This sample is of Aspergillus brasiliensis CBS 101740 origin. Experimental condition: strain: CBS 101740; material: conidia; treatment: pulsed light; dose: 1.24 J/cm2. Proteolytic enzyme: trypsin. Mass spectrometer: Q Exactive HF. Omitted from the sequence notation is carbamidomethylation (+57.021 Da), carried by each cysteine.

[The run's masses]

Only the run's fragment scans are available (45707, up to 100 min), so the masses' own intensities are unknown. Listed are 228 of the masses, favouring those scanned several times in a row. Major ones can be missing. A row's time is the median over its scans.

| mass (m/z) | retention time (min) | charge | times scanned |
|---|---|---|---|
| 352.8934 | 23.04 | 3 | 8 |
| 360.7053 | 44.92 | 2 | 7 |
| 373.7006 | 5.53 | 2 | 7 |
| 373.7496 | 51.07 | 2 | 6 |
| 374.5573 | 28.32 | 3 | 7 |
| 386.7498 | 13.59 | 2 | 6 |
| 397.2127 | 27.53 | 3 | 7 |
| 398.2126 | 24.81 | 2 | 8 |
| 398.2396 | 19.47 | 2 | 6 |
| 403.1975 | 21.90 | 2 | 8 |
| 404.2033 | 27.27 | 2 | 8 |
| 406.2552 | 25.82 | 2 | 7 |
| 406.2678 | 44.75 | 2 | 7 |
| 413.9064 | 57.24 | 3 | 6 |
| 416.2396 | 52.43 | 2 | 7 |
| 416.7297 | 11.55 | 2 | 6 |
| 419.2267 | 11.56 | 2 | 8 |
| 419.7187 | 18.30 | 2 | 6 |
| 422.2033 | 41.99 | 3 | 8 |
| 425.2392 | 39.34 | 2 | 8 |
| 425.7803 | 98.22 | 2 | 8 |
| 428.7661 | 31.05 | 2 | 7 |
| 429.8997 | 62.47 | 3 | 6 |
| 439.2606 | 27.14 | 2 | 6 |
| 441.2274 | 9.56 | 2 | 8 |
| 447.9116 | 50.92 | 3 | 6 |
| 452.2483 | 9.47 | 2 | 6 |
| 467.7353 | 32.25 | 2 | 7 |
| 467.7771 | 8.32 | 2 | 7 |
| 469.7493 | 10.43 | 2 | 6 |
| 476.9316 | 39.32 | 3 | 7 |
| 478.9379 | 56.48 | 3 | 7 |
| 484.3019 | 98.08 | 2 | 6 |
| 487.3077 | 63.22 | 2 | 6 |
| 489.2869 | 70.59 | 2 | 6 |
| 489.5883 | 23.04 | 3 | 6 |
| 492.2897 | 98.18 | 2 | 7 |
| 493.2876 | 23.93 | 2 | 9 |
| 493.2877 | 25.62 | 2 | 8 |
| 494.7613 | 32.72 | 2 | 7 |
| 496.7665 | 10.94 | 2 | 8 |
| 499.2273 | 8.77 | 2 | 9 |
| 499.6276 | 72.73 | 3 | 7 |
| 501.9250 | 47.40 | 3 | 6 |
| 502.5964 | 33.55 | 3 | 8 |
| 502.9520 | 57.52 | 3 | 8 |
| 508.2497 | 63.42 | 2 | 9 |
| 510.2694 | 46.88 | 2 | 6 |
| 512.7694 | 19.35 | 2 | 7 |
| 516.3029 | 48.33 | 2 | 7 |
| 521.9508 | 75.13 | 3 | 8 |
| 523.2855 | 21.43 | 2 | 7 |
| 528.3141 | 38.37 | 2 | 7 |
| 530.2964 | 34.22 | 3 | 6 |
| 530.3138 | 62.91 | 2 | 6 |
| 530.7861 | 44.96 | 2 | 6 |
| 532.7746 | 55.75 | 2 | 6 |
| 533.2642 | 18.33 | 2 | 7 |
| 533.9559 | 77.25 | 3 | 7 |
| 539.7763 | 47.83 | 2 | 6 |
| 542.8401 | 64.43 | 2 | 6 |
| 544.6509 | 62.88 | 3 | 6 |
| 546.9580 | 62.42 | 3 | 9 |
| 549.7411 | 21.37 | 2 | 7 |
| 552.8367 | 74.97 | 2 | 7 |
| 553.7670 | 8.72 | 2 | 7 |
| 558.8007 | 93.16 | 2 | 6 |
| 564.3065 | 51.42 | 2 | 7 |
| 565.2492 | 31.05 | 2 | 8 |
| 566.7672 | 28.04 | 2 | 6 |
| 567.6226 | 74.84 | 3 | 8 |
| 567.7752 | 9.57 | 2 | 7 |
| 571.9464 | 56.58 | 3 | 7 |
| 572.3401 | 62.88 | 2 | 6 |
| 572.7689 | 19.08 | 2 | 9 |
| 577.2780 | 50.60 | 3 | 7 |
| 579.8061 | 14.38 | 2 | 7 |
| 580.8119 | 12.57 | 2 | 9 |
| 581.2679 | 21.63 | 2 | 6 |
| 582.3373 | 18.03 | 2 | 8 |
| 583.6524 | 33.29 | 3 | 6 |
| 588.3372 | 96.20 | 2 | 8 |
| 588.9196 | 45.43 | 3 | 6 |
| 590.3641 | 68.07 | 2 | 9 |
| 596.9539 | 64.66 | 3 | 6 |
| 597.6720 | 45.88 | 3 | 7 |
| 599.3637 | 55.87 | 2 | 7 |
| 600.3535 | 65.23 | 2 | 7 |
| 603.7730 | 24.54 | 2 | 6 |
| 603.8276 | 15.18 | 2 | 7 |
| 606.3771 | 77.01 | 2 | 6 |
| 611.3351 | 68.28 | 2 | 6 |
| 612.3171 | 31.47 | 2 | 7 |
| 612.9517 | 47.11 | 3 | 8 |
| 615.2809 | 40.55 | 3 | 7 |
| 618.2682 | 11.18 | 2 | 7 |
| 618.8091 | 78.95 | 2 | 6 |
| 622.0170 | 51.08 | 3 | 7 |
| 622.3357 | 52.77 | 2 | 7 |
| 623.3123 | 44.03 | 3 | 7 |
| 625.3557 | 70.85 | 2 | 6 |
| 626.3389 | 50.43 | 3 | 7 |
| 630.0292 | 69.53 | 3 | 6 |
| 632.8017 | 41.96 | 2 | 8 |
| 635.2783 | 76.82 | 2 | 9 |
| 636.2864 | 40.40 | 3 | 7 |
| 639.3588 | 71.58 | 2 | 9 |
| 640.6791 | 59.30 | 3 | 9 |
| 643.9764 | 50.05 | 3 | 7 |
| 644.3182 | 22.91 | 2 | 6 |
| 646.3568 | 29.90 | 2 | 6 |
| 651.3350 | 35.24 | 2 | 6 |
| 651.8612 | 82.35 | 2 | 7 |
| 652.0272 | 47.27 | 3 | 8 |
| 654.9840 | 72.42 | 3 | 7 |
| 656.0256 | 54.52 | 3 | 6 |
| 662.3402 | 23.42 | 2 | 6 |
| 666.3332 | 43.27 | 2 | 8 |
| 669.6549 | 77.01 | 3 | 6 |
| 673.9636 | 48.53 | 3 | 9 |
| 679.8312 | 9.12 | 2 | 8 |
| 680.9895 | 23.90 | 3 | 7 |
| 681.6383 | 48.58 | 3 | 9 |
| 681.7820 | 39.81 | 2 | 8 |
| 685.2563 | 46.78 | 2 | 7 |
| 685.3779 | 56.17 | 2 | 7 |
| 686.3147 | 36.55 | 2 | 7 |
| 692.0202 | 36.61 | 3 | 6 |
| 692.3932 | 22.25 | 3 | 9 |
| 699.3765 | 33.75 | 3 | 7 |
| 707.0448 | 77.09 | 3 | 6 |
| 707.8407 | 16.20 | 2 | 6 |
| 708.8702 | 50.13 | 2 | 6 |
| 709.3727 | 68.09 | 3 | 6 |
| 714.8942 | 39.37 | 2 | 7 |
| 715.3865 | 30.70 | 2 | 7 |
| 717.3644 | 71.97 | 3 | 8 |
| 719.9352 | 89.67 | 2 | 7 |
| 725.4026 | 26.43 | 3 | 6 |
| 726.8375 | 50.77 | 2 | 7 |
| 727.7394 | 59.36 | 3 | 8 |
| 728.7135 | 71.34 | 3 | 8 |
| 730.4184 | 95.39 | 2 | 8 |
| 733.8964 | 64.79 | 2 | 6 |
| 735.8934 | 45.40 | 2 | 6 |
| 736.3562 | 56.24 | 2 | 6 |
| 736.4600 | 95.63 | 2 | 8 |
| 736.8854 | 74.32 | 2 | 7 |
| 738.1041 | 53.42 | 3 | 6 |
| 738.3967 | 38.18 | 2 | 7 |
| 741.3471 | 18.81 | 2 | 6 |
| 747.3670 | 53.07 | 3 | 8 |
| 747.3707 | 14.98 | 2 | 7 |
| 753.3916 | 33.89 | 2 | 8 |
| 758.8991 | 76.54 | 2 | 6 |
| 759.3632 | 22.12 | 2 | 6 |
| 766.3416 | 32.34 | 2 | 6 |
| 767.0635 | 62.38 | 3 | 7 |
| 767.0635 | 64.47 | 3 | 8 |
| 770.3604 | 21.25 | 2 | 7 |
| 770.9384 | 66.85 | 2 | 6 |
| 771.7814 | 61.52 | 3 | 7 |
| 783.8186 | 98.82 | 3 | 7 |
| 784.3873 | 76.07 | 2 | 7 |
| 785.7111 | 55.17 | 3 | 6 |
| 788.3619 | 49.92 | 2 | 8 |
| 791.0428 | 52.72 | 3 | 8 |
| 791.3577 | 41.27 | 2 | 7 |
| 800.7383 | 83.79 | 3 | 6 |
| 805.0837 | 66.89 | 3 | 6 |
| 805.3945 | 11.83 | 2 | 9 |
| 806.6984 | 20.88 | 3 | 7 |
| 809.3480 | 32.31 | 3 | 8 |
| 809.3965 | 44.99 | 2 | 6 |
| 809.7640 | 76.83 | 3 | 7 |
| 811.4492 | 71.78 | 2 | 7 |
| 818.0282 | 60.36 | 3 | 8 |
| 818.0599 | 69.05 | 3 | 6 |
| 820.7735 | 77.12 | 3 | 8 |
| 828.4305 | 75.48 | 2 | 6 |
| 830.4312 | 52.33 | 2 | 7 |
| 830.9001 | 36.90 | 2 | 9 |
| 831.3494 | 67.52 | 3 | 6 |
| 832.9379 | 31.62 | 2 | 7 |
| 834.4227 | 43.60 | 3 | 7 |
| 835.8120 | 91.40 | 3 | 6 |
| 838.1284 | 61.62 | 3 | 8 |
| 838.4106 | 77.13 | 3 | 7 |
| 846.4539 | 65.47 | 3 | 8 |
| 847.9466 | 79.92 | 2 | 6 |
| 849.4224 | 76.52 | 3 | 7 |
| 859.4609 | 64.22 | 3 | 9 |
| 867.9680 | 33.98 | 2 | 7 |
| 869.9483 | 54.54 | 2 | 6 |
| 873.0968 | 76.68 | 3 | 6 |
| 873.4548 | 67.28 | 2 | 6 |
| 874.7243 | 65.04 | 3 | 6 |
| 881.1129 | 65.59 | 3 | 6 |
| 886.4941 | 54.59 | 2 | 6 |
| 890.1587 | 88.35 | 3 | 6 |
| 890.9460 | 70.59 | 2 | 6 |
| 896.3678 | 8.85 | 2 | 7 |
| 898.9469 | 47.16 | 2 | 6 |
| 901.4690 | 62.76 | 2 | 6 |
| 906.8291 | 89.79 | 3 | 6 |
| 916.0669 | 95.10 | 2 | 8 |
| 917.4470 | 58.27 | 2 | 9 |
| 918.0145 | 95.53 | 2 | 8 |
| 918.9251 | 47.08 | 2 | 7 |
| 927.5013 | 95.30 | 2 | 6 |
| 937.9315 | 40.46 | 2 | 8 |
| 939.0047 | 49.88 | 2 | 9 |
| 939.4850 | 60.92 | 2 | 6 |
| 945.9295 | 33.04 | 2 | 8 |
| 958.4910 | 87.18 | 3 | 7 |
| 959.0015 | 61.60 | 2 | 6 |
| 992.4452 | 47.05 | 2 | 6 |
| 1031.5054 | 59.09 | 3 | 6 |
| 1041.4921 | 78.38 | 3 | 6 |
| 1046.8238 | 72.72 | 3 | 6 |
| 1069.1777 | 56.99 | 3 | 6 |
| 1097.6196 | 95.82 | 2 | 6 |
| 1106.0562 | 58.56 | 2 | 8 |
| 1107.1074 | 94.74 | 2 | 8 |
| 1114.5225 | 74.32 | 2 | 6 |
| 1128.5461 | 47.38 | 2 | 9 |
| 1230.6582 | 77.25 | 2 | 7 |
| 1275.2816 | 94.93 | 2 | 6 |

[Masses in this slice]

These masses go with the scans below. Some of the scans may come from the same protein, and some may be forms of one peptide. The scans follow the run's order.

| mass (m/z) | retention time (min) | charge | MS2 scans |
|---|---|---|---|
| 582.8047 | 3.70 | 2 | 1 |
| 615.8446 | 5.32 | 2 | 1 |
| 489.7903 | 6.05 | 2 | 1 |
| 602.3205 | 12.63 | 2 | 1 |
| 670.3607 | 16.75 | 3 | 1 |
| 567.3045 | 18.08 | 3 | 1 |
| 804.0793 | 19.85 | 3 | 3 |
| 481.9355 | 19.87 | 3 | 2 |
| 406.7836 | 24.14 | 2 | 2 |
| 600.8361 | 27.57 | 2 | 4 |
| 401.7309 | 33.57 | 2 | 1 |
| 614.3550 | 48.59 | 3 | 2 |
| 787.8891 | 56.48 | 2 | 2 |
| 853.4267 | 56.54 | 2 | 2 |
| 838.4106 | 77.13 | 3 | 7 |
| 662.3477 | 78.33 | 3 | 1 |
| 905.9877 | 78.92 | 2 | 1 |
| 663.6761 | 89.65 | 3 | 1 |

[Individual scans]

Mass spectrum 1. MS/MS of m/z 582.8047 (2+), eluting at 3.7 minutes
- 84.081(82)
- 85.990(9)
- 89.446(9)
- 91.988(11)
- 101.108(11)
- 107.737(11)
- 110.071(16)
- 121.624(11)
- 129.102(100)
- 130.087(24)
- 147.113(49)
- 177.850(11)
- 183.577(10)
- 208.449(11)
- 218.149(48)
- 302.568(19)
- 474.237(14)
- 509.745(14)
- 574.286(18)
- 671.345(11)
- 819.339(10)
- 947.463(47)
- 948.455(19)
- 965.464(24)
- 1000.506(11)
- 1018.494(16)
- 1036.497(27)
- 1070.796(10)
Assigned peaks: {"129.102": "y1-H2O", "84.081": "immonium K-NH3", "147.113": "y1", "218.149": "y2", "947.463": "b8", "1036.497": "y9", "130.087": "y1-NH3", "965.464": "y8", "948.455": "y8-NH3", "574.286": "p-NH3 2+", "1018.494": "b9", "474.237": "b8 2+", "509.745": "b9 2+", "101.108": "a1", "671.345": "b6"}
Possible sequences:
  KAAERDFEAK 99%
Protein: Eukaryotic translation initiation factor 3 subunit A (TIF32, A0A1L9UTE8)

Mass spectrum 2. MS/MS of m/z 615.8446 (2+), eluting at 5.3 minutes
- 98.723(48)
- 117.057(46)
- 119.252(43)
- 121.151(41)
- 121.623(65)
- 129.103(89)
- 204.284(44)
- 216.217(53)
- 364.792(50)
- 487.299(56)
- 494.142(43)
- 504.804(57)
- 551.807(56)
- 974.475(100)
Assigned peaks: {"974.475": "y9", "551.807": "y10 2+", "487.299": "y4"}
Possible sequences:
  KKEAATDALQR 90%
Protein: Eukaryotic translation initiation factor 3 subunit A (TIF32, A0A1L9UTE8)

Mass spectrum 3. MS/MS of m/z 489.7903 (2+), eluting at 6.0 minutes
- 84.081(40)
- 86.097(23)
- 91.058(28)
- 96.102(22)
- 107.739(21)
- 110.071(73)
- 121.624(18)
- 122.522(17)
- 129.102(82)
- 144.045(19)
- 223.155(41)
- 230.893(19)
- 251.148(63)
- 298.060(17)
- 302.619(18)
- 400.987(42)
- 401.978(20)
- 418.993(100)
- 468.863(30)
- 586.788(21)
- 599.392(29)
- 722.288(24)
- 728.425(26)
Assigned peaks: {"129.102": "y1-H2O", "110.071": "immonium H", "251.148": "b2", "223.155": "a2", "84.081": "immonium K-NH3", "599.392": "y6", "728.425": "y7", "86.097": "immonium L/I"}
Possible sequences:
  HLEPLKGGK 60%
Protein: FACT complex subunit (ASPBRDRAFT_195684, A0A1L9UN96), if the peptide is right

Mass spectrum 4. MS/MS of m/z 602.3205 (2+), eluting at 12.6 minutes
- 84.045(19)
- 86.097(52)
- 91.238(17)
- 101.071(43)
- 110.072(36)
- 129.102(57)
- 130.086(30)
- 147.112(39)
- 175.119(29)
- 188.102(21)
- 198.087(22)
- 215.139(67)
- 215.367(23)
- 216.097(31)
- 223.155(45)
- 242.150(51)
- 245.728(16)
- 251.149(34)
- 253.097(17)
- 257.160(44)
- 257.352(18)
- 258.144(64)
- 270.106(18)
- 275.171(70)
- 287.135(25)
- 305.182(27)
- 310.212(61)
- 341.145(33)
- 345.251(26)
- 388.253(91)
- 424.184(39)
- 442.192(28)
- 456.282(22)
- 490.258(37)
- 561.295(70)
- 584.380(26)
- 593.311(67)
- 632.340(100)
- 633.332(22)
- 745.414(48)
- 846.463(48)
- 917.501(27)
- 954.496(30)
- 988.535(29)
Assigned peaks: {"632.340": "y7", "561.295": "y6", "593.311": "p-H2O 2+", "215.139": "int. TL", "129.102": "y1-H2O", "86.097": "immonium L/I", "745.414": "y8", "846.463": "y9", "101.071": "a1", "147.112": "y1", "490.258": "y5", "341.145": "b4-NH3", "216.097": "b2", "130.086": "y1-NH3", "988.535": "y11", "442.192": "b5-NH3", "305.182": "y3", "917.501": "y10", "287.135": "b3", "198.087": "b2-H2O", "188.102": "a2", "84.045": "immonium Q-NH3", "270.106": "b3-NH3"}
Possible sequences:
  QSAATLAAGQGTK 99%
Protein: Eukaryotic translation initiation factor 3 subunit A (TIF32, A0A1L9UTE8)

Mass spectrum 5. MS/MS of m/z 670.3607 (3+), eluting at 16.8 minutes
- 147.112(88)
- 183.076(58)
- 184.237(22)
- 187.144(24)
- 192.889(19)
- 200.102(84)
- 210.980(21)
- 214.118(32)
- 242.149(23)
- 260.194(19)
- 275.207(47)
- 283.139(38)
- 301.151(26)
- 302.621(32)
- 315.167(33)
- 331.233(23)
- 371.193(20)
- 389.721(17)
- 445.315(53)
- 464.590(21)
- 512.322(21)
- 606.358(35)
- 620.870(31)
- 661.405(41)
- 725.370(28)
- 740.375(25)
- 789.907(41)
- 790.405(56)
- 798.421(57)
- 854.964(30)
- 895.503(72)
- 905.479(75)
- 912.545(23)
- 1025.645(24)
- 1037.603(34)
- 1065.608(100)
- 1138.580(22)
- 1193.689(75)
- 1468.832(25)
Assigned peaks: {"147.112": "y1", "200.102": "b2", "905.479": "y16 2+", "183.076": "b2-NH3", "798.421": "y14 2+", "790.405": "y14-NH3 2+ isotope", "789.907": "y14-NH3 2+", "283.139": "b3-H2O", "854.964": "y15 2+", "301.151": "b3", "331.233": "y3", "242.149": "int. AVA", "512.322": "y9 2+", "371.193": "int. LQE", "260.194": "y2"}
Possible sequences:
  AQTLQEAEDKHKEAVALK 90%
Protein: Eukaryotic translation initiation factor 3 subunit A (TIF32, A0A1L9UTE8)
Probably mixed in: VNTLVRPDGLKK/2 at m/z 670.41, with b2 214.118, y2 275.207, b3 315.167, y4 445.315, b8 895.503, y9 1025.645, b10 1065.608, b11 1193.689

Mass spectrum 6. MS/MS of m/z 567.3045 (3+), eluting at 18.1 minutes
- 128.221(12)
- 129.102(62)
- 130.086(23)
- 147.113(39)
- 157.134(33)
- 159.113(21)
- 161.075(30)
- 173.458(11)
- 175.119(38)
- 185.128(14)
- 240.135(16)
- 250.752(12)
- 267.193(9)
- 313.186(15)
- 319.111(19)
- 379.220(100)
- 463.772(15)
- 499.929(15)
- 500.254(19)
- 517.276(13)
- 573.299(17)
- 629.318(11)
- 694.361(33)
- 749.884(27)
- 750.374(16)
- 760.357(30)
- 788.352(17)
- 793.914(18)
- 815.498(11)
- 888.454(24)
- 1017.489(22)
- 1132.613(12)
Assigned peaks: {"175.119": "y1", "157.134": "a2", "694.361": "y11 2+", "760.357": "y6", "749.884": "y12-NH3 2+", "888.454": "y7", "1017.489": "y8", "793.914": "y13 2+", "573.299": "y9 2+", "313.186": "b3", "185.128": "b2", "517.276": "y4"}
Possible sequences:
  LAQLEKEKNELNDR 99%
Protein: Eukaryotic translation initiation factor 3 subunit A (TIF32, A0A1L9UTE8)

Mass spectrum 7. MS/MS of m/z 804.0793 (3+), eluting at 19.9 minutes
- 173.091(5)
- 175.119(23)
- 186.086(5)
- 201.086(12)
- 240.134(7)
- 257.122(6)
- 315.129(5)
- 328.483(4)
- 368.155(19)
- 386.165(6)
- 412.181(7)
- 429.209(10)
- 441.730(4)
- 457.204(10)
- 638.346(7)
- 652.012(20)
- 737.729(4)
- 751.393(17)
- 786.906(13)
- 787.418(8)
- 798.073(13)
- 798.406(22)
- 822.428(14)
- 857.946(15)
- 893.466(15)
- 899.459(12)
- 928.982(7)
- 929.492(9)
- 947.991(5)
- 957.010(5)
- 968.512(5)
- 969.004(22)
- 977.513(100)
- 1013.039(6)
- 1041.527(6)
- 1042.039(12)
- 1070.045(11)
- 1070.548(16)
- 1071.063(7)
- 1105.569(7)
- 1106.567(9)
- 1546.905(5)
Assigned peaks: {"977.513": "y20 2+", "175.119": "y1", "969.004": "y20-NH3 2+", "798.406": "p-NH3 3+", "368.155": "b5-H2O", "751.393": "y14 2+", "857.946": "y17 2+", "893.466": "y18 2+", "822.428": "y16 2+", "798.073": "p-H2O 3+", "786.906": "y15 2+", "201.086": "b2", "457.204": "b6", "429.209": "a6", "1105.569": "y24 2+", "928.982": "y19 2+", "240.134": "int. APA", "1041.527": "y22 2+", "1013.039": "y21 2+", "386.165": "b5", "257.122": "int. AAGG", "186.086": "int. AGG", "968.512": "y20-H2O 2+", "173.091": "a2"}
Possible sequences:
  EAAGGAPAAAAAAAPE[+14.0157]PAREEPAPPR 10%
  EAAGGAPAAAAAAAPEPARE[+14.0157]EPAPPR 10%
  EAAGGAPAAAAAAAPEPAREE[+14.0157]PAPPR 10%
  EAAGGAPAAAAAAAPEPAR[+14.0157]EEPAPPR 5%
Protein: Eukaryotic translation initiation factor 3 subunit A (TIF32, A0A1L9UTE8), if the peptide is right

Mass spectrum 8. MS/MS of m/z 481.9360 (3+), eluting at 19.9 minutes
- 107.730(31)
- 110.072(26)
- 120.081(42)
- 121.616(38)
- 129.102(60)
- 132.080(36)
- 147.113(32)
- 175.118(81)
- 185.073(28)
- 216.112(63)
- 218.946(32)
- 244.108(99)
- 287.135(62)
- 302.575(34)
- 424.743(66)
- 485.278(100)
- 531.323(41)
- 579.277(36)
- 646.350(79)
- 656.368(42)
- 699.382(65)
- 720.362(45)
Assigned peaks: {"485.278": "b5", "646.350": "y5", "699.382": "b7", "129.102": "y1-H2O", "531.323": "y4", "147.113": "y1"}
Possible sequences:
  SRGALVDVDEVRK 90%
Protein: Eukaryotic translation initiation factor 3 subunit A (TIF32, A0A1L9UTE8)

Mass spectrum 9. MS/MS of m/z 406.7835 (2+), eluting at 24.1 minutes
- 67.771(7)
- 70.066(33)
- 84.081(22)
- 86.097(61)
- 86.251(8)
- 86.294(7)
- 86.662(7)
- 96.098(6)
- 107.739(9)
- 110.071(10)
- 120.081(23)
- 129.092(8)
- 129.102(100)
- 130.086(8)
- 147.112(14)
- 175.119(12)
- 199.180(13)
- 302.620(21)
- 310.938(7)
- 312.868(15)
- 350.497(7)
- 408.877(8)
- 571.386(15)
Assigned peaks: {"129.102": "y1-H2O", "86.097": "immonium L/I", "70.066": "immonium P", "84.081": "immonium K-NH3", "571.386": "y5", "147.112": "y1", "130.086": "y1-NH3"}
Possible sequences:
  KITPILK 90%
Protein: Eukaryotic translation initiation factor 3 subunit A (TIF32, A0A1L9UTE8)

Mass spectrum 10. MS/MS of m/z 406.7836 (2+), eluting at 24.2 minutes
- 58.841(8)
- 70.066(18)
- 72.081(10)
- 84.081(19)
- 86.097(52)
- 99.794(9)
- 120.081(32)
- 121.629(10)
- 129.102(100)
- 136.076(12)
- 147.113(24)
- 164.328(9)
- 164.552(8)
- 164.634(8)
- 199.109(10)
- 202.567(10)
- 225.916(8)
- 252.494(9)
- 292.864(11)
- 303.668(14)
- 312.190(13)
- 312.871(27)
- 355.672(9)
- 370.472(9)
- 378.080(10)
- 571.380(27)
Assigned peaks: {"129.102": "y1-H2O", "86.097": "immonium L/I", "571.380": "y5", "147.113": "y1", "84.081": "immonium K-NH3", "70.066": "immonium P", "312.190": "int. ITP"}
Possible sequences:
  KITPILK 85%
Protein: Eukaryotic translation initiation factor 3 subunit A (TIF32, A0A1L9UTE8)

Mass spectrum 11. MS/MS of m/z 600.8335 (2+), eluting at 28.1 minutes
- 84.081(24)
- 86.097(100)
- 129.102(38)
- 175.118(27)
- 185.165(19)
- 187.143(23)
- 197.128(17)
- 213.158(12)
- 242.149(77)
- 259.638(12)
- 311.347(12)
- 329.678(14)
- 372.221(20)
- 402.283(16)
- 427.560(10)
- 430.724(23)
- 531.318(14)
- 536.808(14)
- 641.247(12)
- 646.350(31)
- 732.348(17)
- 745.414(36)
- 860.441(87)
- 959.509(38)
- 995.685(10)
Compared with scan 8, this peptide measures about 243.13 Da lighter. The peaks in common include that scan's y4 and y5. Shifted by that mass: scan 8's b5 to 242.149 (b3 here).
Assigned peaks: {"86.097": "immonium L/I", "860.441": "y7", "242.149": "b3", "129.102": "y1-H2O", "959.509": "y8", "745.414": "y6", "646.350": "y5", "84.081": "immonium K-NH3", "430.724": "y7 2+", "185.165": "int. LV-CO", "402.283": "y3", "536.808": "y9 2+", "531.318": "y4", "213.158": "int. LV"}
Possible sequences:
  GALVDVDEVRK 99%
Protein: Eukaryotic translation initiation factor 3 subunit A (TIF32, A0A1L9UTE8)

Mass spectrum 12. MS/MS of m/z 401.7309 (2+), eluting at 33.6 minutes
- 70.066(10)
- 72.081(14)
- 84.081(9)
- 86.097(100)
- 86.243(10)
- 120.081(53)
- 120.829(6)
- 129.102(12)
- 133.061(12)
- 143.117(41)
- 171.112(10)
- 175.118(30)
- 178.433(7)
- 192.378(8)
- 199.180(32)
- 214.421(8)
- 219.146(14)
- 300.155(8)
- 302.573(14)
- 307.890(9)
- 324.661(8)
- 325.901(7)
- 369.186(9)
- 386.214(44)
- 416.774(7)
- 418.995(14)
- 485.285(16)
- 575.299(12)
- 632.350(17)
Assigned peaks: {"86.097": "immonium L/I", "120.081": "immonium F", "386.214": "y3", "143.117": "a2", "175.118": "y1", "632.350": "y5", "485.285": "y4", "72.081": "immonium V", "171.112": "b2", "70.066": "immonium P", "369.186": "y3-NH3"}
Possible sequences:
  GLFVPNR 70%
Protein: Enoyl reductase (ER) domain-containing protein (ASPBRDRAFT_114664, A0A1L9V1Z8), if the peptide is right

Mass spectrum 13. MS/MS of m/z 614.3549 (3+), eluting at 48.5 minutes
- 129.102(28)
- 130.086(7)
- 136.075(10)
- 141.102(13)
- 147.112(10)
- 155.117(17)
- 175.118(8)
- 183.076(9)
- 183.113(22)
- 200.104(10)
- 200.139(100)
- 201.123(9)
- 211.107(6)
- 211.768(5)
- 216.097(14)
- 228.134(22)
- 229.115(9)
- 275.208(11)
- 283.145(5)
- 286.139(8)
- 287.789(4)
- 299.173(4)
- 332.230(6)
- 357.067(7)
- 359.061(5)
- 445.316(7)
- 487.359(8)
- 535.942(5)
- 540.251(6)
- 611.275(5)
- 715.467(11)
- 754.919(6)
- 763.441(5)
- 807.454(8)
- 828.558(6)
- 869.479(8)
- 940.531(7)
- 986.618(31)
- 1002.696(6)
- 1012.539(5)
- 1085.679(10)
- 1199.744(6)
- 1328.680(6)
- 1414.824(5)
Assigned peaks: {"200.139": "a2", "986.618": "y9", "129.102": "y1-H2O", "228.134": "b2", "216.097": "int. NT", "715.467": "y6", "275.208": "y2", "147.112": "y1", "1085.679": "y10", "200.104": "int. AQ", "487.359": "y4", "807.454": "y15 2+", "130.086": "y1-NH3", "828.558": "y7", "1199.744": "y11", "211.107": "b2-NH3", "1414.824": "y13", "763.441": "y14-NH3 2+", "299.173": "b3"}
Possible sequences:
  NIAQNTNVGTIEVVLKK 99%
Protein: Eukaryotic translation initiation factor 3 subunit A (TIF32, A0A1L9UTE8)
Probably mixed in: IDGVESTEAANFYLGKK/3 at m/z 614.65, with b3 286.139, y3 332.230, y4 445.316, y12 1328.680

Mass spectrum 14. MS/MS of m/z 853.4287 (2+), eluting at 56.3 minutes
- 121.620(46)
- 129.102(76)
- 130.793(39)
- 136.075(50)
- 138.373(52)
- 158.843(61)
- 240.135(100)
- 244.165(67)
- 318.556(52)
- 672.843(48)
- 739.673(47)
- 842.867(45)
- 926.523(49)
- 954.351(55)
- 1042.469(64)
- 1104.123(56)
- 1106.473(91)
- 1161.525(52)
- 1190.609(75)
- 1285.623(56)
Assigned peaks: -
Possible sequences: no reliable match

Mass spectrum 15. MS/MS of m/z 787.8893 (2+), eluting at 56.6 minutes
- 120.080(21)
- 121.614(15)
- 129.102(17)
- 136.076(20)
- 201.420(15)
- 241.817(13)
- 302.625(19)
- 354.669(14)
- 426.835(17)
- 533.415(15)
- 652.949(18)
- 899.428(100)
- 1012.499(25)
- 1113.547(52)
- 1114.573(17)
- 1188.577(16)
Assigned peaks: {"899.428": "y7", "1113.547": "y9", "1012.499": "y8", "120.080": "immonium F", "136.076": "immonium Y"}
Possible sequences:
  SSTSVTIPETYFSR 60%
Protein: Peptidase S9 prolyl oligopeptidase catalytic domain-containing protein (ASPBRDRAFT_44153, A0A1L9UI18), if the peptide is right

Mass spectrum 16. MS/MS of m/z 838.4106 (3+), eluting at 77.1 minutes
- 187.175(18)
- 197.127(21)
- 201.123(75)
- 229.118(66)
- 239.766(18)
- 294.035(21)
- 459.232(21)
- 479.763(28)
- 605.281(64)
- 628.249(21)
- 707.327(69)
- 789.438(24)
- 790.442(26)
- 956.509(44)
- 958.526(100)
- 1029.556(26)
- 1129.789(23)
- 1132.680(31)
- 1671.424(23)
Assigned peaks: -
Possible sequences: none found

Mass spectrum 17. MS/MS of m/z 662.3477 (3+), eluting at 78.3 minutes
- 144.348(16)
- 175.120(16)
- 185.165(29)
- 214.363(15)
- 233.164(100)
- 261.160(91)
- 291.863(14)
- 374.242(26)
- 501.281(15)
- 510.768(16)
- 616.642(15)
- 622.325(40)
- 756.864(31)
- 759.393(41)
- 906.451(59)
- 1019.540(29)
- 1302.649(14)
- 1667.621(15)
Assigned peaks: {"233.164": "a2", "261.160": "b2", "906.451": "y8", "759.393": "y7", "622.325": "y6", "756.864": "y13 2+", "1019.540": "y9", "374.242": "b3", "175.120": "y1"}
Possible sequences:
  IFLVSENYLFHAAAFSR 99%
Protein: Eukaryotic translation initiation factor 3 subunit A (TIF32, A0A1L9UTE8)

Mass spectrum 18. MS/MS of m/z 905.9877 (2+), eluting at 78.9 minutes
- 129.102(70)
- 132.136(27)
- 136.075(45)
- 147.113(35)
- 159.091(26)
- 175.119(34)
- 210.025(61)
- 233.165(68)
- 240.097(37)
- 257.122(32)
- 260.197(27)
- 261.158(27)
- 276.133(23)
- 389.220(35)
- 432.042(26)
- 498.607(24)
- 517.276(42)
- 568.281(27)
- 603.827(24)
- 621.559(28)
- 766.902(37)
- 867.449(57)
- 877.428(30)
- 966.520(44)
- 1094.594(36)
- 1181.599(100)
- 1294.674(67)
Assigned peaks: {"1181.599": "y10", "129.102": "y1-H2O", "233.165": "a2", "1294.674": "y11", "867.449": "y7", "136.075": "immonium Y", "966.520": "y8", "517.276": "b4", "766.902": "y13-H2O 2+", "1094.594": "y9", "389.220": "b3", "147.113": "y1", "260.197": "y2", "261.158": "b2", "276.133": "int. FQ"}
Possible sequences:
  LFQQLSQVYESVELK 90%
Protein: Eukaryotic translation initiation factor 3 subunit A (TIF32, A0A1L9UTE8)

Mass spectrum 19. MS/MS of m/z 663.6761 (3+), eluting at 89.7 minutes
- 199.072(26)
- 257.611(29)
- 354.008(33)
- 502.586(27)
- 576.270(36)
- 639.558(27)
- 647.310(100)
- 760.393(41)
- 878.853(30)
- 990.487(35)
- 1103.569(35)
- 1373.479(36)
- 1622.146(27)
Assigned peaks: {"647.310": "y6", "760.393": "y7", "576.270": "y5", "1103.569": "y10", "990.487": "y9", "199.072": "b2-H2O"}
Possible sequences:
  DTELLNTVIETIANTEGR 90%
Protein: Short chain dehydrogenase (ASPBRDRAFT_55797, A0A1L9UHH4)

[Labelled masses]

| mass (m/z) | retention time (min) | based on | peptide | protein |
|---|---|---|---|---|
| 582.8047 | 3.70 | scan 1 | KAAERDFEAK | TIF32 |
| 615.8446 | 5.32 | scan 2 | KKEAATDALQR | TIF32 |
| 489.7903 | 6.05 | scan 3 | HLEPLKGGK (uncertain) | FACT complex subunit (A0A1L9UN96), if the peptide is right |
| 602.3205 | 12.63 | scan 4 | QSAATLAAGQGTK | TIF32 |
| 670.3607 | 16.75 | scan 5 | AQTLQEAEDKHKEAVALK | TIF32 |
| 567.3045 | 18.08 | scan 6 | LAQLEKEKNELNDR | TIF32 |
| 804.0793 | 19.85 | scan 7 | EAAGGAPAAAAAAAPE[+14.0157]PAREEPAPPR (only a guess) | TIF32, if the peptide is right |
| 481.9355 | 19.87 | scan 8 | SRGALVDVDEVRK | TIF32 |
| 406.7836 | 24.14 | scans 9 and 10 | KITPILK | TIF32 |
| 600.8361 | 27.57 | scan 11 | GALVDVDEVRK | TIF32 |
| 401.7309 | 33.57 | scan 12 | GLFVPNR (uncertain) | Enoyl reductase (ER) domain-containing protein (A0A1L9V1Z8), if the peptide is right |
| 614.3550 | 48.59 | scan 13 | NIAQNTNVGTIEVVLKK | TIF32 |
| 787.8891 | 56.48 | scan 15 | SSTSVTIPETYFSR (uncertain) | Peptidase S9 prolyl oligopeptidase catalytic domain-containing protein (A0A1L9UI18), if the peptide is right |
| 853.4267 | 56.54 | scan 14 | unlabelled | - |
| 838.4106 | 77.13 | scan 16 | unlabelled | - |
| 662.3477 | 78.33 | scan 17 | IFLVSENYLFHAAAFSR | TIF32 |
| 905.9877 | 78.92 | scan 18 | LFQQLSQVYESVELK | TIF32 |
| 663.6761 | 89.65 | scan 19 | DTELLNTVIETIANTEGR | Short chain dehydrogenase (A0A1L9UHH4) |

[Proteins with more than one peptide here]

- Scans 1, 2, 4, 5, 6, 8, 9, 10, 11, 13, 17 and 18: 11 peptides of Eukaryotic translation initiation factor 3 subunit A (TIF32, A0A1L9UTE8). These scans cover residues 78-94, 293-309, 316-328, 361-373, 430-436, 459-473, 614-624, 706-719, 762-779 and 809-818 of its 1079 residues. Scan 7 may belong here too.